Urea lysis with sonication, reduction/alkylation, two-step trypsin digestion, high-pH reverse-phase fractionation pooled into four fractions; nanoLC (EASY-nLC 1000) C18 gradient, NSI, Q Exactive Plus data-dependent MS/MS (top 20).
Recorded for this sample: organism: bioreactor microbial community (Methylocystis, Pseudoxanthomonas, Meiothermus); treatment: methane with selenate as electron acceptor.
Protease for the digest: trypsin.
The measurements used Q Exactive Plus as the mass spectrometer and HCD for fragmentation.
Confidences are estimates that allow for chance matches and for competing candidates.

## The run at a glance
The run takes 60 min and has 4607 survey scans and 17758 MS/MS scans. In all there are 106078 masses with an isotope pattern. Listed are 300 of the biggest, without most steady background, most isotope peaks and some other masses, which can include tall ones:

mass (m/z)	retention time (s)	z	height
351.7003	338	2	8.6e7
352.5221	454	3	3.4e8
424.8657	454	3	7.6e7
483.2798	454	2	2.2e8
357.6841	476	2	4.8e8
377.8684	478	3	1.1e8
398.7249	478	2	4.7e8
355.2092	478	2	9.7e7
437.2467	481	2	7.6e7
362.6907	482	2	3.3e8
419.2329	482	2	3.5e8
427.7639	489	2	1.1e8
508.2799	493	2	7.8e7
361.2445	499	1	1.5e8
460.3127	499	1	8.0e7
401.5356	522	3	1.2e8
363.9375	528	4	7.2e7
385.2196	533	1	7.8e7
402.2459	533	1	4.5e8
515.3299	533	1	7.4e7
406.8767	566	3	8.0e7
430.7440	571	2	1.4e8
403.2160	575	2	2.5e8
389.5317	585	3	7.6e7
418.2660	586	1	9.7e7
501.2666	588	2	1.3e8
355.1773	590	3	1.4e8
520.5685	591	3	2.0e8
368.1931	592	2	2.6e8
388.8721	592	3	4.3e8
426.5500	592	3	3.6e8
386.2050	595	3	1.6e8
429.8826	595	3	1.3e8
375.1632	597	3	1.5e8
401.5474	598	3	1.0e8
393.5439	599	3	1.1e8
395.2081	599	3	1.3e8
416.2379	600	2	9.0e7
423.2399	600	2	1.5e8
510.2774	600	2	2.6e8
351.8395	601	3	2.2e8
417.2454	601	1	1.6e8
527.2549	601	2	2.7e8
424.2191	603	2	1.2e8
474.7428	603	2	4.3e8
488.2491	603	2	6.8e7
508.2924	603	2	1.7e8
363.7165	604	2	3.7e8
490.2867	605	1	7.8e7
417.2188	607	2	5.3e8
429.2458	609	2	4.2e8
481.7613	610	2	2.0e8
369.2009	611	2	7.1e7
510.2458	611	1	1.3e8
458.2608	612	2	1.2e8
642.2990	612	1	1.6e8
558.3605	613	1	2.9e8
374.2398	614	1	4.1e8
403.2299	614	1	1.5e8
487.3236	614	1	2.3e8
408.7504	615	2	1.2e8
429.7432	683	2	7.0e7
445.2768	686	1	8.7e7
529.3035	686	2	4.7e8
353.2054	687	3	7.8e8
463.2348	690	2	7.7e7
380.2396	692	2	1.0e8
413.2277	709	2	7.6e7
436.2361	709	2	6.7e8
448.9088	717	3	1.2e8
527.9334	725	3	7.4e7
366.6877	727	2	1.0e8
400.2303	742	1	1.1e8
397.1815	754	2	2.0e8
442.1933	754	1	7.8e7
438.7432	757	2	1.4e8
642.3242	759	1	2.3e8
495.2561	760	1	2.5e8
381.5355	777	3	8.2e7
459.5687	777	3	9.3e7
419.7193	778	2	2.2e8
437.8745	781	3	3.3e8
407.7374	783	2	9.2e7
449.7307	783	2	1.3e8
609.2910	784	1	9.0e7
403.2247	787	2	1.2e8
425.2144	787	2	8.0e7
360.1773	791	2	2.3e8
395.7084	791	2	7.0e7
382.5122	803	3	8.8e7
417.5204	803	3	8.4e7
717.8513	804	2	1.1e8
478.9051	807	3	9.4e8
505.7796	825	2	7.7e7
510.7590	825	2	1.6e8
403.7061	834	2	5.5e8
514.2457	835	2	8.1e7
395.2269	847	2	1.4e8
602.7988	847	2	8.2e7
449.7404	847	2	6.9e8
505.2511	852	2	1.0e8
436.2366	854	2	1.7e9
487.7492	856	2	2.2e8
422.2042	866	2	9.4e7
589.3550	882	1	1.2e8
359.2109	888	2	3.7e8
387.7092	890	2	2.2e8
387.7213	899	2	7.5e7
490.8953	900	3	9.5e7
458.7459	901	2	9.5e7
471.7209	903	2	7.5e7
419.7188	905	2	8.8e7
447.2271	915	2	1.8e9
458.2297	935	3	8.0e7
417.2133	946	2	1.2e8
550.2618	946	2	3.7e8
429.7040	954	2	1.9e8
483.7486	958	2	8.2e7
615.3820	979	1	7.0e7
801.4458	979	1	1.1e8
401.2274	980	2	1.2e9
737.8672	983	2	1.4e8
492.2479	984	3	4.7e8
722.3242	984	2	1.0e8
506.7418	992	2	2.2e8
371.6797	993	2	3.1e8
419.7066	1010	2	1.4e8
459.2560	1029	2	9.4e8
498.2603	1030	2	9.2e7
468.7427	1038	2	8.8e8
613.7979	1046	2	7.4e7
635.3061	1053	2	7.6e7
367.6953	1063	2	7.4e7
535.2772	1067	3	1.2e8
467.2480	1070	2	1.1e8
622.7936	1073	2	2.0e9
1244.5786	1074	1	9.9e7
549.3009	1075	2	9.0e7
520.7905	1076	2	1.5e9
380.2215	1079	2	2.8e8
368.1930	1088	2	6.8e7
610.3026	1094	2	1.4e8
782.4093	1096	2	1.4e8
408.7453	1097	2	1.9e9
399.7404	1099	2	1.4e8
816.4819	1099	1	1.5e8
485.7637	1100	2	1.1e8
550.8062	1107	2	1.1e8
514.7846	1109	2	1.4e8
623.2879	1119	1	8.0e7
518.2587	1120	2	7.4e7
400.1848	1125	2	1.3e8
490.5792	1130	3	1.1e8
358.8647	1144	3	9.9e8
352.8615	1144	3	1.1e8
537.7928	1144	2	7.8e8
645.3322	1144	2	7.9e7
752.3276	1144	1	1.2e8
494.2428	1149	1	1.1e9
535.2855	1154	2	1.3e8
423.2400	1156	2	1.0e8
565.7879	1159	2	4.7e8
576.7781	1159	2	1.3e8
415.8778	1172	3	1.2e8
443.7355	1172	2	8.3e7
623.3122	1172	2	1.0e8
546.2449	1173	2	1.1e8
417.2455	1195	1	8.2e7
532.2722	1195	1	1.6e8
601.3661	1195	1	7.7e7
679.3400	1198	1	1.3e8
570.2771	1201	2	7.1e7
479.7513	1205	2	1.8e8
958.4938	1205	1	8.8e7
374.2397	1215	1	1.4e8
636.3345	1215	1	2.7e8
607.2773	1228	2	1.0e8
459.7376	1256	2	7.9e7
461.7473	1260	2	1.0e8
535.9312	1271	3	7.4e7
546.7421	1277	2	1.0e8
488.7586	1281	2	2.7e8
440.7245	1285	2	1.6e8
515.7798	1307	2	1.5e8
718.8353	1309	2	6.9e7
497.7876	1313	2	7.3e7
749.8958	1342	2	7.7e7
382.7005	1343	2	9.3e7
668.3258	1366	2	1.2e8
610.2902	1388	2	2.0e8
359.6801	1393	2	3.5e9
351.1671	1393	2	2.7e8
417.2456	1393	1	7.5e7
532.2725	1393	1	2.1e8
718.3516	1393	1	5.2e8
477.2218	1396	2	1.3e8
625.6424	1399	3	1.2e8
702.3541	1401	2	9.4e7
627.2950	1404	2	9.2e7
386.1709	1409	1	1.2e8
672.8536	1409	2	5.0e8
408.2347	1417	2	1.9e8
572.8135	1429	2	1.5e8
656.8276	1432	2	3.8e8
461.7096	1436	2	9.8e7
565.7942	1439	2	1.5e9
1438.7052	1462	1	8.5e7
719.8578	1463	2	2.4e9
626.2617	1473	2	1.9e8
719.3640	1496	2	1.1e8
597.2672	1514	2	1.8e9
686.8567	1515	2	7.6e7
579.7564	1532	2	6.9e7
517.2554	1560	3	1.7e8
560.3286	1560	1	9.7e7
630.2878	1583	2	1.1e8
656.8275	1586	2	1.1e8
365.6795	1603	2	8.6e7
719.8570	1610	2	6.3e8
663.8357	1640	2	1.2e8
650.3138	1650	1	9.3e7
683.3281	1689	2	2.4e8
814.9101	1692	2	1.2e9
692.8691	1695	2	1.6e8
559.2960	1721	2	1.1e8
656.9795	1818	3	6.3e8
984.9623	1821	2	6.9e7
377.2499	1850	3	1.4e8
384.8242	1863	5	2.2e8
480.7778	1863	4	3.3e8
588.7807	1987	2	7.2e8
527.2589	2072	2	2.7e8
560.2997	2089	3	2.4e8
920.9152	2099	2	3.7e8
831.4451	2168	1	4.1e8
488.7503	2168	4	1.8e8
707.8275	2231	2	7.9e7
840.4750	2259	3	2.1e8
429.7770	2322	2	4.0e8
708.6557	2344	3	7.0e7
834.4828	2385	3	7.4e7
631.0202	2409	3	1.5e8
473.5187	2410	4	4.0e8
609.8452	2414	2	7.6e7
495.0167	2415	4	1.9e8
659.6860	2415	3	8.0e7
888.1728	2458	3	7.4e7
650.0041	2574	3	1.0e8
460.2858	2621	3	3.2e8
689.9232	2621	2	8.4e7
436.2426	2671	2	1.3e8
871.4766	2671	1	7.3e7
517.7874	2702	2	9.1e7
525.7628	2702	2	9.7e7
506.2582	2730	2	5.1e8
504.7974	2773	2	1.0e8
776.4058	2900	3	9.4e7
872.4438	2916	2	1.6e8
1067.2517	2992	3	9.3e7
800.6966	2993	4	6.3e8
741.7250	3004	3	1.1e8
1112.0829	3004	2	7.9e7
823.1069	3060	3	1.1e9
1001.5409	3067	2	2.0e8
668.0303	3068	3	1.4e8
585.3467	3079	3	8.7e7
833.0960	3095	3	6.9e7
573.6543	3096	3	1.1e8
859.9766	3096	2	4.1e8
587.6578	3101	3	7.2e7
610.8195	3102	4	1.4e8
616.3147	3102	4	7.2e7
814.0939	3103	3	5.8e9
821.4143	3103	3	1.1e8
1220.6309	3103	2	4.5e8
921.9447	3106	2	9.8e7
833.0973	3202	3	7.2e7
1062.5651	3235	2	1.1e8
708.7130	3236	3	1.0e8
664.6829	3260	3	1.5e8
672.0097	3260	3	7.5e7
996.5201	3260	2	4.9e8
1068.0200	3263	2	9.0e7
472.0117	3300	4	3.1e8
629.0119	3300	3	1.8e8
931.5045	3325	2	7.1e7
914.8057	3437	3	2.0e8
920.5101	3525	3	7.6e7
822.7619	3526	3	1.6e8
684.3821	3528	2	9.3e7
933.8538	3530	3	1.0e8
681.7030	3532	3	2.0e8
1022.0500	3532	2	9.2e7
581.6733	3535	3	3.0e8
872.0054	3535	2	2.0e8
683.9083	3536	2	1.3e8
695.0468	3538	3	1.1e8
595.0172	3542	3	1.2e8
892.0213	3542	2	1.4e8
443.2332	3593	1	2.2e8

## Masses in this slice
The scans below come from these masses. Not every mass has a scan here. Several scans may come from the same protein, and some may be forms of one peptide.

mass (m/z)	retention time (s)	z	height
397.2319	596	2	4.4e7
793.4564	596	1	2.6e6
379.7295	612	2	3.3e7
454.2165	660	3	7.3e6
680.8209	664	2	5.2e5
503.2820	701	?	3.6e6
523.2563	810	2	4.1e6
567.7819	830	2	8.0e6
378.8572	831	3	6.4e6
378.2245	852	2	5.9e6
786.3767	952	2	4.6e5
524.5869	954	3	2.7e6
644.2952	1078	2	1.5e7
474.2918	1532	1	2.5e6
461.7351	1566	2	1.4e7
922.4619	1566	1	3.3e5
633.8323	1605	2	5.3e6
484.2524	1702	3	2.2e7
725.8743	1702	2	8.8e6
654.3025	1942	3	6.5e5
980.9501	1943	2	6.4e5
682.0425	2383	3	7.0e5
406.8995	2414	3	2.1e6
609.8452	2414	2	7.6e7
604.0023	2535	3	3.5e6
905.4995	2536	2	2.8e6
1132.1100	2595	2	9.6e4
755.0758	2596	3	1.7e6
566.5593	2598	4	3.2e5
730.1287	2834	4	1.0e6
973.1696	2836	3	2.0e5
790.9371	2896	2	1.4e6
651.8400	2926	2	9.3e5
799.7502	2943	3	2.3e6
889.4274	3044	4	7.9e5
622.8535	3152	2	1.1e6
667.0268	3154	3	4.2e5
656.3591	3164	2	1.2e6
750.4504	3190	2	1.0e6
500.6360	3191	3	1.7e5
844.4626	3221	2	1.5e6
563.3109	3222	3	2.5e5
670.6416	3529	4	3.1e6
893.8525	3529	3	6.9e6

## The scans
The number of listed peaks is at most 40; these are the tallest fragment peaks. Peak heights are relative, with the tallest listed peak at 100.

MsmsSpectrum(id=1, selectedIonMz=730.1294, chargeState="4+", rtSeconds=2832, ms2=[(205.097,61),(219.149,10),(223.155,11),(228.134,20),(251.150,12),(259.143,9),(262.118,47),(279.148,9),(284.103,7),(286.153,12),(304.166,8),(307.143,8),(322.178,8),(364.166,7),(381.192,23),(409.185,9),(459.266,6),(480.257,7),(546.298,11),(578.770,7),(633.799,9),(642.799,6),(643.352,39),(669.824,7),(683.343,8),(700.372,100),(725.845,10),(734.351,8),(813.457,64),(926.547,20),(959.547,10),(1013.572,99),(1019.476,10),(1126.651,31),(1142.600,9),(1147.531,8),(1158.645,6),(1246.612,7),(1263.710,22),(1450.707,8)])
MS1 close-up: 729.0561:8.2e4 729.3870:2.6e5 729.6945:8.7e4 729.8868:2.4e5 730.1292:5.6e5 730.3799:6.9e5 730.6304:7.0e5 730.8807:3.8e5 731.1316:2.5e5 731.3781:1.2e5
Interpretation: GFGFVQSNDGGKDVFVHISILGPSGVNR[Methyl] (0.40)
Ion assignments:
mz,ion
700.372,y7
1013.572,y10
813.457,y8
205.097,b2
262.118,b3
643.352,y6
1126.651,y11
381.192,a4
1263.710,y12
926.547,y9
228.134,int VQ
251.150,int HI
286.153,y2-17
223.155,int HI-28
546.298,y5
409.185,b4
683.343,y7-17
304.166,int GFV
322.178,y6(2+)
459.266,y4

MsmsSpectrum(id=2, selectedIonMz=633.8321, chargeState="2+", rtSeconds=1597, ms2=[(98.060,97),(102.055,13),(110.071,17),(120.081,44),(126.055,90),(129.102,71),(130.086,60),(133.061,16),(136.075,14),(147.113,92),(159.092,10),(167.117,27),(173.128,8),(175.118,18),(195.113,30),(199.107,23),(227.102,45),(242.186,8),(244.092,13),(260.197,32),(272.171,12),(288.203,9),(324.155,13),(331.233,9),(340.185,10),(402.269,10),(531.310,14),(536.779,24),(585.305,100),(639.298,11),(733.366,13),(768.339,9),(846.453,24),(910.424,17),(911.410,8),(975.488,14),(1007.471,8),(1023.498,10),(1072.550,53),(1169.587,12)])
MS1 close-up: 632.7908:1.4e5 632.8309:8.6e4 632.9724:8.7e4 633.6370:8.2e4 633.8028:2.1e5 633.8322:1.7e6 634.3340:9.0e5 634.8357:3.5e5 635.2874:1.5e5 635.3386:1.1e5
Interpretation: PPPELSDEAALK (0.99)
Ion assignments:
mz,ion
585.305,y11(2+)
147.113,y1
129.102,y1-18
130.086,y1-17
1072.550,y10
227.102,int PE
260.197,y2
195.113,b2
167.117,a2
536.779,y10(2+)
846.453,y8
199.107,int PE-28
975.488,y9
531.310,y5
102.055,imm E
324.155,int PPE
733.366,y7
1169.587,y11
639.298,int PPELSD
340.185,int PEL
402.269,y4
331.233,y3
1007.471,b10
242.186,y2-18

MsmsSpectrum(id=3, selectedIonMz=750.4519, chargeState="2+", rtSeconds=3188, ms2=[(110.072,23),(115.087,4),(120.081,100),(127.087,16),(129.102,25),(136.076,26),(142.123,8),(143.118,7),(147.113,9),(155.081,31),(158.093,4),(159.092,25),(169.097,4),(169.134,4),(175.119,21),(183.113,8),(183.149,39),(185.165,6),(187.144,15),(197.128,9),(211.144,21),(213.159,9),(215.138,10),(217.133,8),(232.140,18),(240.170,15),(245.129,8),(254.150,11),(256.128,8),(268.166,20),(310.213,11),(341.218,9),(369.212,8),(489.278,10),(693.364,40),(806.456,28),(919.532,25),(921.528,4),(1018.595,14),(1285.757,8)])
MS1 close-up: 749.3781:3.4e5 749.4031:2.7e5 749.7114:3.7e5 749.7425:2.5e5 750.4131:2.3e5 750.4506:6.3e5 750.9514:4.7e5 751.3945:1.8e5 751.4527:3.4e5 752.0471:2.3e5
Interpretation: ITGPIVLIGFGSIGR (0.99)
Ion assignments:
mz,ion
120.081,imm F
693.364,y7
183.149,int PI-28
155.081,int GP
806.456,y8
919.532,y9
211.144,int PI
175.119,y1
268.166,int GPI
232.140,y2
127.087,int GP-28
187.144,a2
1018.595,y10
310.213,int PIV
254.150,b3-18
489.278,y5
215.138,b2
341.218,a4
197.128,b2-18
213.159,int IV
369.212,b4
1285.757,y13
256.128,int TGP
185.165,int IV-28
158.093,y1-17

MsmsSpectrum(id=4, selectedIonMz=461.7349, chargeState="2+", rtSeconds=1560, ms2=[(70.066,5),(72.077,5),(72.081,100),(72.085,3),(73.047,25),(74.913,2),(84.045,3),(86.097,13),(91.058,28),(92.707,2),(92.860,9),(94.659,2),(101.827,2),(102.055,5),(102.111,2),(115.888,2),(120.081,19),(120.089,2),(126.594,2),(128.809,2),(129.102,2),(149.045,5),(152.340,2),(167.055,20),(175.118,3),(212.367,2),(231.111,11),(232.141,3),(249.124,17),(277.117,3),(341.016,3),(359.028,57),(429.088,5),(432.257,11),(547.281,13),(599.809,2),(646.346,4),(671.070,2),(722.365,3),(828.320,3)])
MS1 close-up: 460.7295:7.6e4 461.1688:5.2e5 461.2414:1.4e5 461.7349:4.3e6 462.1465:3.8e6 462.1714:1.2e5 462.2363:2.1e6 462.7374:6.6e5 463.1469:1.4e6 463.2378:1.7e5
Interpretation: EFVDSLGR (0.95)
Ion assignments:
mz,ion
72.081,imm V
120.081,imm F
249.124,a2
86.097,imm L/I
547.281,y5
432.257,y4
102.055,a1
646.346,y6
84.045,imm E-18
175.118,y1
232.141,y2
277.117,b2

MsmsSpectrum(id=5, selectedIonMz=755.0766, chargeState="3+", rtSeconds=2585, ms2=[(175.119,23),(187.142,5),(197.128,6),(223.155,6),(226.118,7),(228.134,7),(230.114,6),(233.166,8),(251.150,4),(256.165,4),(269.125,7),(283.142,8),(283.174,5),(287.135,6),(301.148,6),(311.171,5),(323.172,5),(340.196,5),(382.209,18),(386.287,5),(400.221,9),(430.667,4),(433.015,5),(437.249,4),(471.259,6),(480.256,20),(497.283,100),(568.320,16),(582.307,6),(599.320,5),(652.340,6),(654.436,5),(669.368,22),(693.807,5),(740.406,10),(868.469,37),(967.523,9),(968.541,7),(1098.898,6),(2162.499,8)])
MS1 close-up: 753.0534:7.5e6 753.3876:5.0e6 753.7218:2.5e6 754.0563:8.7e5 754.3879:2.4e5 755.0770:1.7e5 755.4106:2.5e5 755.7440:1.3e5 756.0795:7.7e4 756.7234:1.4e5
Interpretation: AGGTLAGAAIGAASGAVVGAATAPPQR (0.90)
Ion assignments:
mz,ion
497.283,y4
868.469,y9
175.119,y1
669.368,y6
480.256,y4-17
382.209,b5-18
568.320,y5
740.406,y7
967.523,y10
400.221,b5
269.125,b4-18
226.118,int PQ
228.134,int GAV
471.259,b6
652.340,b9-18
287.135,b4
230.114,int AAS
599.320,b8
323.172,int PPQ
256.165,int AAI

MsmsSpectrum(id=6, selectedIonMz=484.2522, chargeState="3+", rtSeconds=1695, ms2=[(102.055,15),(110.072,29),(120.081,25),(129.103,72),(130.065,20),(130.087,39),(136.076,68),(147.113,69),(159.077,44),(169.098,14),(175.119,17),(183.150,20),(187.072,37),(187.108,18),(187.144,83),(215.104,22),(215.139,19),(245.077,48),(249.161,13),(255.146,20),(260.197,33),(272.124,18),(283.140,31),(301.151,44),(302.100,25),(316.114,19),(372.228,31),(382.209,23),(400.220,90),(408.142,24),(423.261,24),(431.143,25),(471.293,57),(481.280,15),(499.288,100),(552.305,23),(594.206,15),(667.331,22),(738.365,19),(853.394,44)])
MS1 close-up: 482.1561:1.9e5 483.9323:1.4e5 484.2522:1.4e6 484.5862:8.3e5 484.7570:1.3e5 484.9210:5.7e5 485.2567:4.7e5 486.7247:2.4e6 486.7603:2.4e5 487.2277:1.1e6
Interpretation: KGDVVVDADEYIK (0.99)
Ion assignments:
mz,ion
499.288,b5
400.220,b4
129.103,y1-18
147.113,y1
136.076,imm Y
471.293,a5
245.077,int DE
159.077,int DA-28
853.394,y7
301.151,b3
130.087,y1-17
187.072,int DA
260.197,y2
372.228,a4
283.140,b3-18
302.100,int DAD
431.143,int DADE
423.261,y3
408.142,int DEY
382.209,b4-18
552.305,y4
667.331,y5
215.104,int DV
738.365,y6
316.114,int ADE
187.108,int DV-28
272.124,int GDV
481.280,b5-18
102.055,imm E
169.098,b2-17

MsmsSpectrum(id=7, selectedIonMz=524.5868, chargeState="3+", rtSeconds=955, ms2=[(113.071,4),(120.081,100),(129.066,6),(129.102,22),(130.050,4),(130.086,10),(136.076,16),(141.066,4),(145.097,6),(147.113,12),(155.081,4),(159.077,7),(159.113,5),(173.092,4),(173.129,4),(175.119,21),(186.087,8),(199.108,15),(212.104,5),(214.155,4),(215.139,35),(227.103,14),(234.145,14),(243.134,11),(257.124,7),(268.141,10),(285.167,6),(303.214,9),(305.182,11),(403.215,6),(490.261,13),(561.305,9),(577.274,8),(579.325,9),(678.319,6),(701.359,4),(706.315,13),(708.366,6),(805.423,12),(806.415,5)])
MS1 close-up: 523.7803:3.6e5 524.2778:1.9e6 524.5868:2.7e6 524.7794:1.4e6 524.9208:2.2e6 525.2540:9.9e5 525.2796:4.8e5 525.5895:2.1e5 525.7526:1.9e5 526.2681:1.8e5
Interpretation: QRYEEFGTAGQASK (0.99)
Ion assignments:
mz,ion
120.081,imm F
129.102,y1-18
136.076,imm Y
234.145,y2
490.261,y5
706.315,b5
147.113,y1
305.182,y3
268.141,b2-17
130.086,y1-17
561.305,y6
577.274,b4
186.087,int GQ
257.124,int AGQ
159.077,int GT
145.097,int TA-28
129.066,int AG
285.167,b2
678.319,a5
173.092,int TA
701.359,y8-18
155.081,int TA-18
141.066,int GT-18

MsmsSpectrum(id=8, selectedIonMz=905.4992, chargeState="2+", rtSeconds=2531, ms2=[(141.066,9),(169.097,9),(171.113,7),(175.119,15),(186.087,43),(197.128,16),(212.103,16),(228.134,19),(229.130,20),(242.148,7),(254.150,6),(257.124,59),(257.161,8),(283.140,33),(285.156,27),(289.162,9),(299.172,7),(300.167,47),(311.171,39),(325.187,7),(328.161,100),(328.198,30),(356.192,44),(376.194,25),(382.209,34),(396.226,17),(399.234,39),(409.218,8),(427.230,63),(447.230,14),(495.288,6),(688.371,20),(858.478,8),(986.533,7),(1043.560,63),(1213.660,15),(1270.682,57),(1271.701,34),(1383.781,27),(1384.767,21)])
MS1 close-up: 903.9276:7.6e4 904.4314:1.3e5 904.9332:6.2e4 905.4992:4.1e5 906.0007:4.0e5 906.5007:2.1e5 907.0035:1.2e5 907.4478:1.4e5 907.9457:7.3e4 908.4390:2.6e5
Interpretation: AAGGAVIGGLGGAGIGALASGGR (0.99)
Ion assignments:
mz,ion
328.161,b5
427.230,b6
1043.560,y13
257.124,b4
1270.682,y16
300.167,a5
186.087,int AGG
399.234,a6
1383.781,y17
285.156,int GGAV
376.194,y4
688.371,y8
229.130,a4
228.134,int GAV
1213.660,y15
175.119,y1
447.230,y5
289.162,y3
409.218,b6-18
858.478,y10
242.148,int AGI
171.113,int AV
299.172,int LGGA
986.533,y12

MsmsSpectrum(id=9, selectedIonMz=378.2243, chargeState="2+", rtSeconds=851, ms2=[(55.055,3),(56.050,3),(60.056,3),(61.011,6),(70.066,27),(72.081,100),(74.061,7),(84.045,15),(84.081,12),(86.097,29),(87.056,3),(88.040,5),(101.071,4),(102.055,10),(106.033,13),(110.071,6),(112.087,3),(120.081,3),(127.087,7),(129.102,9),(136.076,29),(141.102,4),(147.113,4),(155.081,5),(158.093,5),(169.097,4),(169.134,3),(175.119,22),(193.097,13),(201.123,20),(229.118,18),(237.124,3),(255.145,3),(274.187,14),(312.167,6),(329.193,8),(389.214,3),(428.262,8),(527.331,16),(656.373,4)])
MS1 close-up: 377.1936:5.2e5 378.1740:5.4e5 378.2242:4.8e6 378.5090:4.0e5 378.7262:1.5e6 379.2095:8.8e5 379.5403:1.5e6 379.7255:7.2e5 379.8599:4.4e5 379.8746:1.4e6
Interpretation: VEVVGPR (0.98)
Ion assignments:
mz,ion
72.081,imm V
70.066,imm P
175.119,y1
201.123,a2
229.118,b2
527.331,y5
84.045,imm E-18
102.055,imm E
329.193,y3
428.262,y4
127.087,int GP-28
312.167,y3-17
158.093,y1-17
155.081,int GP
656.373,y6
255.145,y2-17
112.087,imm R-17

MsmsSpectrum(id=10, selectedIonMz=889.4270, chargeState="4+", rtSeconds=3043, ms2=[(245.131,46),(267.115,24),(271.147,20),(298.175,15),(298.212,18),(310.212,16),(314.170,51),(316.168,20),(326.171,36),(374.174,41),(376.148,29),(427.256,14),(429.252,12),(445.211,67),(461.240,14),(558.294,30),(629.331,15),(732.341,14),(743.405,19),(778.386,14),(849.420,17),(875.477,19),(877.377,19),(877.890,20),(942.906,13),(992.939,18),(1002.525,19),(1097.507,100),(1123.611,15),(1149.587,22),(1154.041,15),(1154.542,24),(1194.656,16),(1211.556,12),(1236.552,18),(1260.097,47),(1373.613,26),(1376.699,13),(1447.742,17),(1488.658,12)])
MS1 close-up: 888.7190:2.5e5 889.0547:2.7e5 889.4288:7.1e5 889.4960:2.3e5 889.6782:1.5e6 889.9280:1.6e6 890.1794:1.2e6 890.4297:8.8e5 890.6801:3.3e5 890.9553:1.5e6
Interpretation: MIEALIAMYPDIPIVMHQDHGNSEATC[Carbamidomethyl]ASAIR (0.90)
Ion assignments:
mz,ion
1097.507,y20(2+)
445.211,b4
314.170,int IEA
1260.097,y23(2+)
245.131,b2
374.174,b3
326.171,int PDI
558.294,b5
376.148,int YPD
1373.613,y13
1154.542,y21(2+) 13C
316.168,int IAM
877.377,y16(2+)
298.212,int ALI
1236.552,y12
849.420,y8
310.212,int PIV
1154.041,y21(2+)
778.386,y7
427.256,int IEAL
942.906,y17(2+)
429.252,y4-17
1488.658,y14
1211.556,y22(2+)

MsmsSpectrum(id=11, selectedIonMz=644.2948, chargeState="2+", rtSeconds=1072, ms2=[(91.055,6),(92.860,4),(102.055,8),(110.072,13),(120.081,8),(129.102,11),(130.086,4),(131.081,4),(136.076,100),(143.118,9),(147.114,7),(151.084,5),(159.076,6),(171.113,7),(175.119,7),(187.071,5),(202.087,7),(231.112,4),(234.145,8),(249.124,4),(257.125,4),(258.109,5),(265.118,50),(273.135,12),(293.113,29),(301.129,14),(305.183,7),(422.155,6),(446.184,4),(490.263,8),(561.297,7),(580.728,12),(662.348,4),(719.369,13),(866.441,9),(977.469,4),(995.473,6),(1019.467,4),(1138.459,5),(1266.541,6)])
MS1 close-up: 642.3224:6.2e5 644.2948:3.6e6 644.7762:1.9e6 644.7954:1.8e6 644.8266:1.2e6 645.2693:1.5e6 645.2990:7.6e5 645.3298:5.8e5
Compared with scan 7, the neutral mass is about 284.16 Da lighter. The peaks in common include that scan's y1, y2, y3, y5 and y6. Moved by the same mass: that scan's b4 to 293.113 (b2 here), b5 to 422.155 (b3 here).
Interpretation: YEEFGTAGQASK (0.99)
Ion assignments:
mz,ion
136.076,imm Y
265.118,a2
293.113,b2
719.369,y8
129.102,y1-18
866.441,y9
490.263,y5
102.055,imm E
234.145,y2
120.081,imm F
305.183,y3
561.297,y6
147.114,y1
995.473,y10
422.155,b3
159.076,int GT
662.348,y7
257.125,int AGQ
131.081,int GT-28
130.086,y1-17
977.469,y10-18

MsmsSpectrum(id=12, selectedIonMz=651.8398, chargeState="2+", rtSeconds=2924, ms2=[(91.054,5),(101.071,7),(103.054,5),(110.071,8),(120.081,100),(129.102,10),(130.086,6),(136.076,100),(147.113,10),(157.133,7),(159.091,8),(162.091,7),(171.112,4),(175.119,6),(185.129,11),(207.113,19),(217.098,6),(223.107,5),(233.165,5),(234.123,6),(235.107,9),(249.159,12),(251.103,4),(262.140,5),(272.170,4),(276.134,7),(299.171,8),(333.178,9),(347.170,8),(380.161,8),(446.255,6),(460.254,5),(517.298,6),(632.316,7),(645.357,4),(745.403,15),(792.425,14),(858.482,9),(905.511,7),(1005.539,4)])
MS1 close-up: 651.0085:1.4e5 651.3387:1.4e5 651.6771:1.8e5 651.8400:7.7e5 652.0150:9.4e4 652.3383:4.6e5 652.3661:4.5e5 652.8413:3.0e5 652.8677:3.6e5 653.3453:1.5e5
Interpretation: FSYLFQALADK (0.99)
Ion assignments:
mz,ion
136.076,imm Y
120.081,imm F
207.113,a2
792.425,y7
185.129,int AL
147.113,y1
129.102,y1-18
333.178,y3
235.107,b2
347.170,int FQA
380.161,b3-18
276.134,int FQ
157.133,int AL-28
905.511,y8
101.071,imm Q
517.298,y5
217.098,b2-18
446.255,y4
130.086,y1-17
223.107,int SY-28
460.254,int LFQA
262.140,y2
645.357,y6
251.103,int SY

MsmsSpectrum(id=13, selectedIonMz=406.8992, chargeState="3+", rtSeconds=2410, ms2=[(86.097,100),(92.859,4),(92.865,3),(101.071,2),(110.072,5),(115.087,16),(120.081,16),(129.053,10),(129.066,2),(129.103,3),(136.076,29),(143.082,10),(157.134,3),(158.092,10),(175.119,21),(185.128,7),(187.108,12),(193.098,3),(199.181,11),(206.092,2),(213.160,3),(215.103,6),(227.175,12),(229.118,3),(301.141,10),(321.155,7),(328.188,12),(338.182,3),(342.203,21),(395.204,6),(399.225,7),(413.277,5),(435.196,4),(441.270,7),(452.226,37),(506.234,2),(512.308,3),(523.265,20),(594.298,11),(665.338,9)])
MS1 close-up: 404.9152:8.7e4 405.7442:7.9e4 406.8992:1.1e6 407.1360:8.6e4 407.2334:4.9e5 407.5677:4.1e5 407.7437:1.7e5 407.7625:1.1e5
Interpretation: ILDVIAAAGGYR (0.99)
Ion assignments:
mz,ion
86.097,imm L/I
452.226,y4
136.076,imm Y
342.203,b3
175.119,y1
523.265,y5
115.087,int AA-28
187.108,int DV-28
227.175,b2
328.188,int LDV
199.181,a2
594.298,y6
143.082,int AA
158.092,y1-17
665.338,y7
321.155,y2-17
399.225,int DVIA
185.128,int IA
441.270,b4
215.103,int DV
395.204,y3
413.277,a4
435.196,y4-17
213.160,int VI
229.118,int LD
157.134,int IA-28
338.182,y2
129.066,int AG
506.234,y5-17
101.071,int AG-28

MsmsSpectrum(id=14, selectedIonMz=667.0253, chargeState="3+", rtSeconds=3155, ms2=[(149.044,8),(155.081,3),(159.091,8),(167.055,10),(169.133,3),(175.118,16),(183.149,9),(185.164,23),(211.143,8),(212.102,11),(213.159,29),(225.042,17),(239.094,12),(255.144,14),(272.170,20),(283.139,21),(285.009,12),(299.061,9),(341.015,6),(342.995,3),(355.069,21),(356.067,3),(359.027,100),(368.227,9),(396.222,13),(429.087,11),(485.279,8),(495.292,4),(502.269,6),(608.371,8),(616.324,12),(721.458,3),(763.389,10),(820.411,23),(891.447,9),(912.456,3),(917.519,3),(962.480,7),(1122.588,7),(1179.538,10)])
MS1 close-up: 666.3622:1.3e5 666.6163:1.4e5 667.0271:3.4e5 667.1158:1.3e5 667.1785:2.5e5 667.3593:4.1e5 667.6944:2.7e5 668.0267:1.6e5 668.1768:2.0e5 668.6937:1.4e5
Interpretation: LVLPGGALLGC[Carbamidomethyl]GAGFMNVPR (0.75)
Ion assignments:
mz,ion
213.159,b2
820.411,y7
185.164,a2
283.139,int PGGA
272.170,y2
175.118,y1
255.144,y2-17
396.222,int PGGAL
616.324,y5
212.102,int PGG
763.389,y6
891.447,y8
485.279,y4
608.371,b7
721.458,b8

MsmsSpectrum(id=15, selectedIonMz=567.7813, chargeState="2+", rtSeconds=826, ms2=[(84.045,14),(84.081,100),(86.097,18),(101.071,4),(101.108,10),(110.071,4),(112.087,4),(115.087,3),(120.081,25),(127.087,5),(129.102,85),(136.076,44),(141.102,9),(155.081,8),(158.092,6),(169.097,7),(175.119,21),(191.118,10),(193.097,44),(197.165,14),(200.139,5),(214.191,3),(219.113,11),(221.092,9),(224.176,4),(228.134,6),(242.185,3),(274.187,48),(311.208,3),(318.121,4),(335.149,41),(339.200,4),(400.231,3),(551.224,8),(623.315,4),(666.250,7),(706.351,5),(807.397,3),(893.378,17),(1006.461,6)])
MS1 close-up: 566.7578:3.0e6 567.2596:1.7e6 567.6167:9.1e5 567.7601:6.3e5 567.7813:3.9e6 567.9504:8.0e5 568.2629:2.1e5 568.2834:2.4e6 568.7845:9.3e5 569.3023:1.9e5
Interpretation: KINIDTDC[Carbamidomethyl]R (0.99)
Ion assignments:
mz,ion
84.081,imm K-17
335.149,y2
175.119,y1
86.097,imm L/I
893.378,y7
101.108,a1
551.224,y4
666.250,y5
1006.461,y8
158.092,y1-17
112.087,imm R-17
224.176,b2-18
318.121,y2-17
339.200,b3-17
214.191,a2
242.185,b2

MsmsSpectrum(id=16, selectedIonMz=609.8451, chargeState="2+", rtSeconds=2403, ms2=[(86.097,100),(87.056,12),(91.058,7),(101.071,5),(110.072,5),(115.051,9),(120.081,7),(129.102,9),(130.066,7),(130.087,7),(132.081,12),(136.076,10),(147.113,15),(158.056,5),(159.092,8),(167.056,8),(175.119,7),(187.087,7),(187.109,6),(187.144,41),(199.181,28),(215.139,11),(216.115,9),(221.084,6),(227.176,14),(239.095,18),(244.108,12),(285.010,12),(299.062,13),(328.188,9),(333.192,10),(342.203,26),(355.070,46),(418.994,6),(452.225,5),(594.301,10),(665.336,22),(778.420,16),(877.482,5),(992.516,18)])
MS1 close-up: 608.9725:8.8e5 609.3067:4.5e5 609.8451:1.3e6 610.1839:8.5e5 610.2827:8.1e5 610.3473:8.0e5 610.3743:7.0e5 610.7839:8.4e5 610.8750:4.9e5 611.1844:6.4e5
The same neutral mass as scan 13, in a different charge state and at about the same time. Shared peaks include scan 13's b2, b3, y1, y4, y6 and y7.
Interpretation: ILDVIAAAGGYR (0.99)
Ion assignments:
mz,ion
86.097,imm L/I
199.181,a2
342.203,b3
665.336,y7
992.516,y10
778.420,y8
227.176,b2
87.056,int GG-28
594.301,y6
136.076,imm Y
328.188,int LDV
115.051,int GG
175.119,y1
452.225,y4
877.482,y9

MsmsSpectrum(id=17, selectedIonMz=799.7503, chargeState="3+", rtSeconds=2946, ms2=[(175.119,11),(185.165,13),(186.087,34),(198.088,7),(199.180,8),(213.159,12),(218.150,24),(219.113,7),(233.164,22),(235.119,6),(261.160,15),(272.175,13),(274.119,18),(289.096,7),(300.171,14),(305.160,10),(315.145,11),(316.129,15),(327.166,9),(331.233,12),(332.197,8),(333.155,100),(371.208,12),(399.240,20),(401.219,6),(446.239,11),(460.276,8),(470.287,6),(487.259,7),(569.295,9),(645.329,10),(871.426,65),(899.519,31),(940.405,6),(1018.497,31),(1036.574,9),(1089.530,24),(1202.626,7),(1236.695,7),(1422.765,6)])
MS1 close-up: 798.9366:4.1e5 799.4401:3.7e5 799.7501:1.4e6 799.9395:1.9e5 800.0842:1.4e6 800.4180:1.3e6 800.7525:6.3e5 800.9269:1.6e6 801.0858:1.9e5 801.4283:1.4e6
Interpretation: unidentified

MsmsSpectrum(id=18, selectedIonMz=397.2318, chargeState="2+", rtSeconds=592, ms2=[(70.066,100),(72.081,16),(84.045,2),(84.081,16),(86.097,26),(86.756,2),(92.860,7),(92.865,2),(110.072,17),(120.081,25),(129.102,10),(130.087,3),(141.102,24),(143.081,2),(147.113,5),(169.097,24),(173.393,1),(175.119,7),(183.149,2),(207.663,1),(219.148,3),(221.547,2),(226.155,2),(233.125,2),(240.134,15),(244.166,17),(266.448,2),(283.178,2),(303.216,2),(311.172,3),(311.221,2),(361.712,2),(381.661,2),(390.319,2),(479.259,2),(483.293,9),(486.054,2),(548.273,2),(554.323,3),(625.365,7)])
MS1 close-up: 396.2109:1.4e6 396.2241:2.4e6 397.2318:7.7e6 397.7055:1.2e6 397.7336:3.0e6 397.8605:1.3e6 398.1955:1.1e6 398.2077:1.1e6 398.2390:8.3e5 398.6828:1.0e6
Interpretation: AAPAPAAPK (0.90)
Ion assignments:
mz,ion
70.066,imm P
141.102,int AP-28
169.097,int AP
244.166,y2
84.081,imm K-17
240.134,b3
129.102,y1-18
483.293,y5
147.113,y1
554.323,y6
311.172,b4
130.087,y1-17
479.259,b6
226.155,y2-18
143.081,b2
283.178,a4
361.712,y8(2+)

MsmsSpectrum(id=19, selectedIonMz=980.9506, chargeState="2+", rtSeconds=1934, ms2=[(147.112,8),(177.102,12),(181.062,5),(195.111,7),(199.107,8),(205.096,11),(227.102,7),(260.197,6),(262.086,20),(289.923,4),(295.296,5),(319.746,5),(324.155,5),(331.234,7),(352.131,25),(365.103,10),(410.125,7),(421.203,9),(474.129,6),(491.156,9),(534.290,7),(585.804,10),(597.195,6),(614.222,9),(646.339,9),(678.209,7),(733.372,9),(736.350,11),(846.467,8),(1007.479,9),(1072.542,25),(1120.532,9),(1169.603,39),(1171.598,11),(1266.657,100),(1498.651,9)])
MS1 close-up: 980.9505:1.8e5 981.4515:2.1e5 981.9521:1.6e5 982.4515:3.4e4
Compared with scan 2, the neutral mass is about 694.24 Da heavier. The peaks in common include scan 2's y1, y2, y3, y7, y10 and y11.
Interpretation: GFM[Oxidation]NNDPPPELSDEAALK (0.99)
Ion assignments:
mz,ion
1266.657,y12
1169.603,y11
1072.542,y10
352.131,b3
262.086,int M[Oxidation]N
177.102,a2
205.096,b2
733.372,y7
491.156,int M[Oxidation]NND
646.339,y6
147.112,y1
199.107,int PE-28
195.111,int PP
534.290,int PPPEL
331.234,y3
227.102,int PE
260.197,y2
324.155,int PPE

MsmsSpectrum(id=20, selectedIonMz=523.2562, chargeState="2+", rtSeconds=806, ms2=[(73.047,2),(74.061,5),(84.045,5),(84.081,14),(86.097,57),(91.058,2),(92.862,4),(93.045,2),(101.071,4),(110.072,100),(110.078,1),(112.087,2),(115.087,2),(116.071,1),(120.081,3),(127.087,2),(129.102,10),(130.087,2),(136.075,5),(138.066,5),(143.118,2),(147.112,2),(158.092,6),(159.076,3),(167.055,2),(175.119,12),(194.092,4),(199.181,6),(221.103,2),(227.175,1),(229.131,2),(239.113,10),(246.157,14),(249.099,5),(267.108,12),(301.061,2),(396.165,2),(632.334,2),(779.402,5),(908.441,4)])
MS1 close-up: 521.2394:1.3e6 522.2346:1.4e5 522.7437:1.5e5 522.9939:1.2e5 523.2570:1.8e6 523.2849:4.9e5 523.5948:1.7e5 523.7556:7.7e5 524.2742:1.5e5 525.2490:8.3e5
Interpretation: HEFSAVEAR (0.99)
Ion assignments:
mz,ion
110.072,imm H
246.157,y2
267.108,b2
175.119,y1
239.113,a2
158.092,y1-17
84.045,imm E-18
779.402,y7
249.099,b2-18
908.441,y8
159.076,int SA
120.081,imm F
112.087,imm R-17
632.334,y6
396.165,b3-18
229.131,y2-17

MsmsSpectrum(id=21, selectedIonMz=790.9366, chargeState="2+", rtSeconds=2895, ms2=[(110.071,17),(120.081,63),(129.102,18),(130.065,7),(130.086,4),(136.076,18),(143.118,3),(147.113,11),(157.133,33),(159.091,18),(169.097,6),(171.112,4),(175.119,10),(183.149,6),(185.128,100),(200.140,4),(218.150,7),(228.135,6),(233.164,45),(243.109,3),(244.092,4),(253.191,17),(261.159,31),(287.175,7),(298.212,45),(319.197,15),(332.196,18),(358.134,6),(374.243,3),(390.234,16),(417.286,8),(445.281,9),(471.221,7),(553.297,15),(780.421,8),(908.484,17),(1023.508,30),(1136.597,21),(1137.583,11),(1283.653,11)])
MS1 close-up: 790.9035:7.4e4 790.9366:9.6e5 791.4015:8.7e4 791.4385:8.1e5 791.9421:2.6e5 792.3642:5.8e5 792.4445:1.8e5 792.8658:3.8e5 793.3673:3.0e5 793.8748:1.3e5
Interpretation: IALFIDGANLYATAK (0.99)
Ion assignments:
mz,ion
185.128,b2
120.081,imm F
298.212,b3
233.164,int LF-28
157.133,a2
261.159,int LF
1023.508,y10
1136.597,y11
129.102,y1-18
332.196,int ALF
136.076,imm Y
908.484,y9
390.234,y4
553.297,y5
319.197,y3
147.113,y1
1283.653,y12
445.281,b4
417.286,a4
780.421,y7
218.150,y2
228.135,int NL
358.134,int DGAN
244.092,int DGA
130.086,y1-17
200.140,y2-18
243.109,int GAN
374.243,int LFI

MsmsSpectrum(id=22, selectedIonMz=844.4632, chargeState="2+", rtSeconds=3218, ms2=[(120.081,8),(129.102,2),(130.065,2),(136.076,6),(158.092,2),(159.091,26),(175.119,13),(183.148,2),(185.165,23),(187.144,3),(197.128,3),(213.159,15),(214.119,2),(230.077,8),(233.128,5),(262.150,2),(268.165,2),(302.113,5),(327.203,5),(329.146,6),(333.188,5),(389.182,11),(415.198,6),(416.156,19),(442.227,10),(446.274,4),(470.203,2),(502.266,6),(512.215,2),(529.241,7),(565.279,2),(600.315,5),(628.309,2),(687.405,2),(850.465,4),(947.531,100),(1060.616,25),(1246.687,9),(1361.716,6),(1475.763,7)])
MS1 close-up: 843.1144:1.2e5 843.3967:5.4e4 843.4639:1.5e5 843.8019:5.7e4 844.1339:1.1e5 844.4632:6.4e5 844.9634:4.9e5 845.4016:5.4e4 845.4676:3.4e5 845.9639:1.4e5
Interpretation: LVNDWLPYQLLASR (0.99)
Ion assignments:
mz,ion
947.531,y8
159.091,imm W
1060.616,y9
185.165,a2
416.156,int NDW
213.159,b2
175.119,y1
389.182,int PYQ
442.227,b4
1246.687,y10
230.077,int ND
529.241,int NDWL
1475.763,y12
502.266,int LPYQ
136.076,imm Y
415.198,int DWL
1361.716,y11
329.146,int VND
333.188,y3
302.113,int DW
327.203,b3
600.315,a5
850.465,y7
446.274,y4
214.119,int VN
262.150,y2
687.405,y6
158.092,y1-17
628.309,b5

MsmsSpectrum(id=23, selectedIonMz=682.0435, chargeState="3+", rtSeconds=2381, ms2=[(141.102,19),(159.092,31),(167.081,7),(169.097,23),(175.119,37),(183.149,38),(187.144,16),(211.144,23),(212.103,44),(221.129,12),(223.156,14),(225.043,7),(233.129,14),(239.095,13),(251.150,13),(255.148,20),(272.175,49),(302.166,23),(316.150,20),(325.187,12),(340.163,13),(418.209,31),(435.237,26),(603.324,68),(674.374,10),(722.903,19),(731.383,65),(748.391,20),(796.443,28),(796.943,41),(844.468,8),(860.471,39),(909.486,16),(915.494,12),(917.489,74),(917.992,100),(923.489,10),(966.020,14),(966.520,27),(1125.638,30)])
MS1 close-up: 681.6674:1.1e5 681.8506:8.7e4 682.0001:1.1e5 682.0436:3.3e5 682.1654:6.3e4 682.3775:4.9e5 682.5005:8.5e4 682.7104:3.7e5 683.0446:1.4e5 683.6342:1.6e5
Interpretation: LPNQFYRPLAIGAPAPYR (0.99)
Ion assignments:
mz,ion
917.992,y16(2+) 13C
917.489,y16(2+)
603.324,y5
731.383,y7
212.103,int PN
796.943,y14(2+) 13C
860.471,y15(2+)
183.149,a2
175.119,y1
418.209,y3-17
1125.638,y11
796.443,y14(2+)
966.520,y17(2+) 13C
435.237,y3
211.144,b2
302.166,y5(2+)
169.097,int AP
141.102,int AP-28
722.903,y13(2+)
966.020,y17(2+)
340.163,int PNQ
325.187,b3
844.468,y8

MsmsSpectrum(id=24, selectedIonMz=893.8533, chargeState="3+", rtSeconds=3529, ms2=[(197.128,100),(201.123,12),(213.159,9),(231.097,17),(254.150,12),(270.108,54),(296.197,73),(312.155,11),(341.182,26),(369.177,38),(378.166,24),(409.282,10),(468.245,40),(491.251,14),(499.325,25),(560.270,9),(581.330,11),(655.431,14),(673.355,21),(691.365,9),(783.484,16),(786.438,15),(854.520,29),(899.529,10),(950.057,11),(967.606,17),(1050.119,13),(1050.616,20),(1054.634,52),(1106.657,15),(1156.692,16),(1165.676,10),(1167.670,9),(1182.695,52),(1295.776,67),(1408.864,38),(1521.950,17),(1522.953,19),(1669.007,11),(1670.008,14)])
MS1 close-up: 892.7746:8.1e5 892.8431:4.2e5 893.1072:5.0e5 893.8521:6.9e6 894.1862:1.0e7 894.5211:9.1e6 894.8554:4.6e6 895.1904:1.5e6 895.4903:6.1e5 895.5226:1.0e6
Interpretation: GDPVVLTVTEFLILQSLAQRPGVVK (0.99)
Ion assignments:
mz,ion
197.128,int PV
296.197,int PVV
1295.776,y12
270.108,b3
1182.695,y11
1054.634,y10
468.245,b5
369.177,b4
1408.864,y13
854.520,y8
341.182,a4
499.325,y5
378.166,int TEF
1050.616,y19(2+) 13C
1522.953,y14 13C
1521.950,y14
231.097,int TE
967.606,y9
783.484,y7
1106.657,y20(2+)
655.431,y6
491.251,int TEFL
1670.008,y15 13C
1050.119,y19(2+)
254.150,int PGV
201.123,int TV
312.155,int DPV
1669.007,y15
950.057,y17(2+)
581.330,b6
899.529,y16(2+)
409.282,int PVVL
1165.676,y11-17
213.159,int VL

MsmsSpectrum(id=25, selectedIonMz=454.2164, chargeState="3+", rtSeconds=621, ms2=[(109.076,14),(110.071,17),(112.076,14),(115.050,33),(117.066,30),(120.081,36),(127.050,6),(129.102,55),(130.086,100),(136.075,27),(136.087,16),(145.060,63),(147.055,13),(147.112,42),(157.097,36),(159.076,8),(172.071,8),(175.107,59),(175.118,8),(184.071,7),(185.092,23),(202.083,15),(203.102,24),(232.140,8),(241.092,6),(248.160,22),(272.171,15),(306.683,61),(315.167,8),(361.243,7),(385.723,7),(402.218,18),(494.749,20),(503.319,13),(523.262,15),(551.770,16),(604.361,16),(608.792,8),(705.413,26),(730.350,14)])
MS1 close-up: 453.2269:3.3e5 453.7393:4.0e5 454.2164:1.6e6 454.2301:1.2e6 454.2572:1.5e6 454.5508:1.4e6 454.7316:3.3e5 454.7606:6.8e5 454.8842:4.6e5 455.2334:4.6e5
Interpretation: SGGGGGGGFDSPRPR (0.99)
Ion assignments:
mz,ion
145.060,b2
306.683,y5(2+)
120.081,imm F
117.066,a2
494.749,y9(2+)
551.770,y11(2+)
202.083,b3
523.262,y10(2+)
272.171,y2
172.071,int GGG
608.792,y13(2+)
175.118,y1
184.071,b3-18
127.050,b2-18
241.092,b4-18

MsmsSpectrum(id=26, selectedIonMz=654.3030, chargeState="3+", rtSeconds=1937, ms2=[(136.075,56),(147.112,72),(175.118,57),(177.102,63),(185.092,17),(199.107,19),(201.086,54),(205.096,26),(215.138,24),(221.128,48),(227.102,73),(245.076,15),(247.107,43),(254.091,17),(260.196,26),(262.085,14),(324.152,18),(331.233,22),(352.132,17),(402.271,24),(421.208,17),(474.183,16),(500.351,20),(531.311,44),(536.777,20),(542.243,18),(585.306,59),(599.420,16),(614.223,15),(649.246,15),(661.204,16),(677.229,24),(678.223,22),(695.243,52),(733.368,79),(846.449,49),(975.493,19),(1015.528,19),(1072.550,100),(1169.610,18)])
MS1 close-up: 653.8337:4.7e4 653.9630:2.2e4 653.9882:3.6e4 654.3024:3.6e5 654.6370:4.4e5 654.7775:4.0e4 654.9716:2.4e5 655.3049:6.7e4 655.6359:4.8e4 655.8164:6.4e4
The same neutral mass as scan 19, at another charge and at about the same time. The peaks in common include scan 19's b2, b3, y1, y2, y3, y7, y10 and y11.
Interpretation: GFM[Oxidation]NNDPPPELSDEAALK (0.99)
Ion assignments:
mz,ion
1072.550,y10
733.368,y7
227.102,int PE
147.112,y1
177.102,a2
585.306,y11(2+)
201.086,int EA
695.243,b6
846.449,y8
531.311,y5
260.196,y2
205.096,b2
677.229,b6-18
402.271,y4
331.233,y3
536.777,y10(2+)
975.493,y9
199.107,int PE-28
1169.610,y11
542.243,int PELSD
324.152,int PPE
421.208,int PPPE
352.132,b3
245.076,int DE
262.085,int M[Oxidation]N

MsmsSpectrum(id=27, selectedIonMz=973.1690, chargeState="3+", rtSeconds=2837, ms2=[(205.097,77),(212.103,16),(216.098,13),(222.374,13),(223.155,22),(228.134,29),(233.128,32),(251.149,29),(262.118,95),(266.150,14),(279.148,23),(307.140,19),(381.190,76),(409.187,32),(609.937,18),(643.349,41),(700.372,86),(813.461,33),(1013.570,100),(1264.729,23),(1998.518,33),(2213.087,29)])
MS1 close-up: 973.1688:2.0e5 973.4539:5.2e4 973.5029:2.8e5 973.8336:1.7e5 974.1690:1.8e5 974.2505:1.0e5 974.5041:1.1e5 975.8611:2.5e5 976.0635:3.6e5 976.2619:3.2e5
Interpretation: GFGFVQSNDGGKDVFVHISILGPSGVNR[Methyl] (0.35)
Ion assignments:
mz,ion
1013.570,y10
262.118,b3
700.372,y7
205.097,b2
381.190,a4
643.349,y6
813.461,y8
409.187,b4
228.134,int VQ
251.149,int HI
223.155,int HI-28
216.098,int QS

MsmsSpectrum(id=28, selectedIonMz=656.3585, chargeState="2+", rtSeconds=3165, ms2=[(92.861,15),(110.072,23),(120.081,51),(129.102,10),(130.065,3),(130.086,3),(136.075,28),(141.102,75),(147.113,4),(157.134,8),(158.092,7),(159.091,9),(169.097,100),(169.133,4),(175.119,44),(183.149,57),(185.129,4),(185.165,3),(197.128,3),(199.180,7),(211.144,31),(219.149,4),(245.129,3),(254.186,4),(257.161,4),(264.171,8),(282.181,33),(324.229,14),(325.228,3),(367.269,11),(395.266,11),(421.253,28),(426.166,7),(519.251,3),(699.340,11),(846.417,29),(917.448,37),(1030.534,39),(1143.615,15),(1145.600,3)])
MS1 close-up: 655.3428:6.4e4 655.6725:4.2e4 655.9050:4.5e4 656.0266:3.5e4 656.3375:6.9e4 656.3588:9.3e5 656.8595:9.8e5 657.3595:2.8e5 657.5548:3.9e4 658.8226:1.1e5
Interpretation: APILAFYDFVR (0.99)
Ion assignments:
mz,ion
169.097,b2
141.102,a2
183.149,int PI-28
120.081,imm F
175.119,y1
1030.534,y8
917.448,y7
282.181,b3
211.144,int PI
846.417,y6
421.253,y3
136.075,imm Y
1143.615,y9
324.229,int PIL
699.340,y5
395.266,b4
367.269,a4
264.171,b3-18
157.134,int LA-28
158.092,y1-17
426.166,int FYD
257.161,y2-17
185.129,int LA
254.186,a3
519.251,y4-17

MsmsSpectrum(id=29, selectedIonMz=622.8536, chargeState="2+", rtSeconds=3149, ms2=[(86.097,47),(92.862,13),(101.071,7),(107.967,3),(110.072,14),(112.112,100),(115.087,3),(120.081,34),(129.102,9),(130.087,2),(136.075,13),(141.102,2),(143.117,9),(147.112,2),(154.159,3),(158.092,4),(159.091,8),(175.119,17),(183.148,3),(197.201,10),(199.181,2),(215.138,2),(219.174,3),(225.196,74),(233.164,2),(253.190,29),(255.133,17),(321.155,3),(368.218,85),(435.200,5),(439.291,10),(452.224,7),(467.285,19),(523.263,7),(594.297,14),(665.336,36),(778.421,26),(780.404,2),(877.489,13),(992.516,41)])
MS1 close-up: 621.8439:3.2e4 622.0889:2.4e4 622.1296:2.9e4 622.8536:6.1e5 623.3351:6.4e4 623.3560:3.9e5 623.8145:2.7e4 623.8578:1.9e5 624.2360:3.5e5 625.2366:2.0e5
Relative to scan 13, this peptide measures about 26.02 Da heavier. Shared peaks include scan 13's y1, y4, y5, y6 and y7. Moved by the same mass: scan 13's b2 to 253.190, b3 to 368.218, b4 to 467.285.
Interpretation: [Delta:H(2)C(2)]-ILDVIAAAGGYR (0.85)
Ion assignments:
mz,ion
112.112,a1
368.218,b3
225.196,a2
86.097,imm L/I
992.516,y10
665.336,y7
253.190,b2
778.421,y8
467.285,b4
175.119,y1
594.297,y6
877.489,y9
136.075,imm Y
439.291,a4
452.224,y4
523.263,y5
435.200,y4-17
158.092,y1-17
321.155,y2-17

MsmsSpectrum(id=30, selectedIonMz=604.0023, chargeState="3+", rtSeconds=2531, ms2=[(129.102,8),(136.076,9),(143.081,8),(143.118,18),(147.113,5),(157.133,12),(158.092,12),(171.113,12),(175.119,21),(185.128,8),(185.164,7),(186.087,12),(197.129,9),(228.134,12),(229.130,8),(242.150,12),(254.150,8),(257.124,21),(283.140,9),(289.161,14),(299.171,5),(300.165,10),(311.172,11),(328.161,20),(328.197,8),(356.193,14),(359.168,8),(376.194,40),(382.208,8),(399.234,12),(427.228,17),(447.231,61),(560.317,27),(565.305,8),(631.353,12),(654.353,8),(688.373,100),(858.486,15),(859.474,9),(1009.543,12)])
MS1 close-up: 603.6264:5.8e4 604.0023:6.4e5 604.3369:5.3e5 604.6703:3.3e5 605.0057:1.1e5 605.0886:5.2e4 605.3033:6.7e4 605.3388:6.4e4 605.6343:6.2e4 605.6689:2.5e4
The same neutral mass as scan 8, in a different charge state and at about the same time. Recurring here: scan 8's b5, b6, y1, y3, y4, y5, y8 and y10.
Interpretation: AAGGAVIGGLGGAGIGALASGGR (0.99)
Ion assignments:
mz,ion
688.373,y8
447.231,y5
376.194,y4
560.317,y6
257.124,b4
175.119,y1
328.161,b5
143.118,int AV-28
427.228,b6
858.486,y10
289.161,y3
186.087,int AGG
171.113,int AV
228.134,int GAV
1009.543,b14
157.133,int AL-28
399.234,a6
158.092,y1-17
631.353,y7
242.150,int AGI
300.165,a5
229.130,a4
143.081,b2
185.128,int AL
654.353,b9
359.168,y4-17
299.171,int LGGA

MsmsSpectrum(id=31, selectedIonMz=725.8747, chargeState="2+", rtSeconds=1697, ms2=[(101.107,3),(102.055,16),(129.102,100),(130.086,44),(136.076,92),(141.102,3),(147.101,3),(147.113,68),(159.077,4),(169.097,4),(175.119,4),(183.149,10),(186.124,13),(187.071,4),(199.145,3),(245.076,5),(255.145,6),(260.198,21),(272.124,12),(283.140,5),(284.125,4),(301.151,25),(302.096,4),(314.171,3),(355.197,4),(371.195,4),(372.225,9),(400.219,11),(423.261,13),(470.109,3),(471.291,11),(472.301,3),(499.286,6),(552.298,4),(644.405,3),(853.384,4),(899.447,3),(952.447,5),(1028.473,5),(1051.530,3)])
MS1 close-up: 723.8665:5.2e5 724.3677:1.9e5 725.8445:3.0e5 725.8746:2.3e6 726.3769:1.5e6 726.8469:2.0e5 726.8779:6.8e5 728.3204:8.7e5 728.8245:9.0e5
Same neutral mass as scan 6, in a different charge state and at about the same time. Recurring here: that scan's b3, b4, b5, y1, y2, y3, y4 and y7.
Interpretation: KGDVVVDADEYIK (0.99)
Ion assignments:
mz,ion
129.102,y1-18
136.076,imm Y
147.113,y1
130.086,y1-17
301.151,b3
260.198,y2
102.055,imm E
186.124,b2
423.261,y3
272.124,int GDV
471.291,a5
400.219,b4
372.225,a4
499.286,b5
952.447,y8
283.140,b3-18
245.076,int DE
1028.473,b10
284.125,b3-17
159.077,int DA-28
169.097,b2-17
552.298,y4
853.384,y7
302.096,int DAD
187.071,int DA
371.195,int GDVV
199.145,int VV
1051.530,y9
314.171,int DVV
101.107,a1
899.447,b9

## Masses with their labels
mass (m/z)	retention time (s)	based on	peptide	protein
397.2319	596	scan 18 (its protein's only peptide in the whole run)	AAPAPAAPK	minC (rests on one peptide)
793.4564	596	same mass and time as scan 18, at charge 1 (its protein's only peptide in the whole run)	AAPAPAAPK	minC (rests on one peptide)
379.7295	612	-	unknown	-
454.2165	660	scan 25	SGGGGGGGFDSPRPR	Cold-shock protein (A0A9W6GUI4)
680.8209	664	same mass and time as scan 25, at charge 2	SGGGGGGGFDSPRPR	Cold-shock protein (A0A9W6GUI4)
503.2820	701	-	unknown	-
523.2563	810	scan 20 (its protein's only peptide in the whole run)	HEFSAVEAR	Hydroxylamine oxidoreductase (A0A9W6GW20) (rests on one peptide)
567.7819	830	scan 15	KINIDTDC[Carbamidomethyl]R	a variant or close relative of Fructose-1,6-bisphosphate aldolase (A0ABX6EH90)
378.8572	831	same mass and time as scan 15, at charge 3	KINIDTDC[Carbamidomethyl]R	a variant or close relative of Fructose-1,6-bisphosphate aldolase (A0ABX6EH90)
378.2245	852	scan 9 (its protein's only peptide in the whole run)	VEVVGPR	secF (rests on one peptide)
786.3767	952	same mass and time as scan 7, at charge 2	QRYEEFGTAGQASK	Fructose-1,6-bisphosphate aldolase (A0ABX6EH90)
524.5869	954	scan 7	QRYEEFGTAGQASK	Fructose-1,6-bisphosphate aldolase (A0ABX6EH90)
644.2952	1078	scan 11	YEEFGTAGQASK	Fructose-1,6-bisphosphate aldolase (A0ABX6EH90)
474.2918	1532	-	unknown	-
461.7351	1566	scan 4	EFVDSLGR	NYN domain-containing protein (A0A9W6LT91)
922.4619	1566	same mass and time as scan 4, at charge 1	EFVDSLGR	NYN domain-containing protein (A0A9W6LT91)
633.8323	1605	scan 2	PPPELSDEAALK	MxaD family protein (A0A9W6GU53)
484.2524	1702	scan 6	KGDVVVDADEYIK	Acetyl-CoA C-acetyltransferase (A0ABX6EH20)
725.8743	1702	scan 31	KGDVVVDADEYIK	Acetyl-CoA C-acetyltransferase (A0ABX6EH20)
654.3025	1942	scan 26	GFM[Oxidation]NNDPPPELSDEAALK	MxaD family protein (A0A9W6GU53)
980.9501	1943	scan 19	GFM[Oxidation]NNDPPPELSDEAALK	MxaD family protein (A0A9W6GU53)
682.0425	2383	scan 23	LPNQFYRPLAIGAPAPYR	CoA ester lyase (A0A9W6GQS7)
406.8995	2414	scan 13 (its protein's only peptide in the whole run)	ILDVIAAAGGYR	Capsular polysaccharide biosynthesis protein (A0A9W6GR89) (rests on one peptide)
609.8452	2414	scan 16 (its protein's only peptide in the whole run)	ILDVIAAAGGYR	Capsular polysaccharide biosynthesis protein (A0A9W6GR89) (rests on one peptide)
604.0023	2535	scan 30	AAGGAVIGGLGGAGIGALASGGR	Glycine zipper domain-containing protein (A0ABX6EJN1)
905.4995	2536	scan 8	AAGGAVIGGLGGAGIGALASGGR	Glycine zipper domain-containing protein (A0ABX6EJN1)
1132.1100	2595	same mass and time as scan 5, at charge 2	AGGTLAGAAIGAASGAVVGAATAPPQR	Glycine zipper domain-containing protein (A0ABX6EJN1)
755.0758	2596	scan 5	AGGTLAGAAIGAASGAVVGAATAPPQR	Glycine zipper domain-containing protein (A0ABX6EJN1)
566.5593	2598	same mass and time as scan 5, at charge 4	AGGTLAGAAIGAASGAVVGAATAPPQR	Glycine zipper domain-containing protein (A0ABX6EJN1)
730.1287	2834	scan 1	GFGFVQSNDGGKDVFVHISILGPSGVNR[Methyl] (only a guess)	Cold-shock protein (A0A9W6GUI4), if the peptide is right
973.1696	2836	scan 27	GFGFVQSNDGGKDVFVHISILGPSGVNR[Methyl] (only a guess)	Cold-shock protein (A0A9W6GUI4), if the peptide is right
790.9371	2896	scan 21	IALFIDGANLYATAK	NYN domain-containing protein (A0A9W6LT91)
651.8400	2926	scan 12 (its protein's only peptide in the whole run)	FSYLFQALADK	Carbon-nitrogen hydrolase family protein (A0A3G8M0C4) (rests on one peptide)
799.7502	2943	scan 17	unknown	-
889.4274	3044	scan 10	MIEALIAMYPDIPIVMHQDHGNSEATC[Carbamidomethyl]ASAIR	a variant or close relative of Fructose-1,6-bisphosphate aldolase (A0ABX6EH90)
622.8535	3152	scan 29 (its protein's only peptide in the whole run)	[Delta:H(2)C(2)]-ILDVIAAAGGYR	Capsular polysaccharide biosynthesis protein (A0A9W6GR89) (rests on one peptide)
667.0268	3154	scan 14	LVLPGGALLGC[Carbamidomethyl]GAGFMNVPR (uncertain)	-
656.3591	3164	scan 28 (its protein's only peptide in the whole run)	APILAFYDFVR	hpnC (rests on one peptide)
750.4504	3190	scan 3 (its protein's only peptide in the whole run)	ITGPIVLIGFGSIGR	Homospermidine synthase (A0ABX6EH21) (rests on one peptide)
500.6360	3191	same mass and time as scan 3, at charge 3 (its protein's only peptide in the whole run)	ITGPIVLIGFGSIGR	Homospermidine synthase (A0ABX6EH21) (rests on one peptide)
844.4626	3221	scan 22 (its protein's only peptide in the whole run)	LVNDWLPYQLLASR	Glycosyl transferase family 36 (A0A9W6GVG6) (rests on one peptide)
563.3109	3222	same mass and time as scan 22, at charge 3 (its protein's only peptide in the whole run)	LVNDWLPYQLLASR	Glycosyl transferase family 36 (A0A9W6GVG6) (rests on one peptide)
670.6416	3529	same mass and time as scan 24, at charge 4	GDPVVLTVTEFLILQSLAQRPGVVK	Transcriptional regulatory protein ChvI (A0A9W6GXA4)
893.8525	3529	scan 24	GDPVVLTVTEFLILQSLAQRPGVVK	Transcriptional regulatory protein ChvI (A0A9W6GXA4)

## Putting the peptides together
- Scans 2, 19 and 26: 2 peptides of MxaD family protein (LMG27198_20780, A0A9W6GU53, Methylocystis echinoides). These scans cover residues 146-163 of its 183 residues.
- Scans 4 and 21: 2 peptides of NYN domain-containing protein (LMG27198_31260, A0A9W6LT91, Methylocystis echinoides). These scans cover residues 7-21 and 81-88 of its 205 residues.
- Scans 5, 8 and 30: 2 peptides of Glycine zipper domain-containing protein (F7D13_05950, A0ABX6EJN1, Methylocystis rosea). These scans cover residues 27-76 of its 96 residues.
- Scans 7, 10, 11 and 15: 4 peptides of Fructose-1,6-bisphosphate aldolase (F7D13_06815, A0ABX6EH90, Methylocystis rosea) or of its close relatives.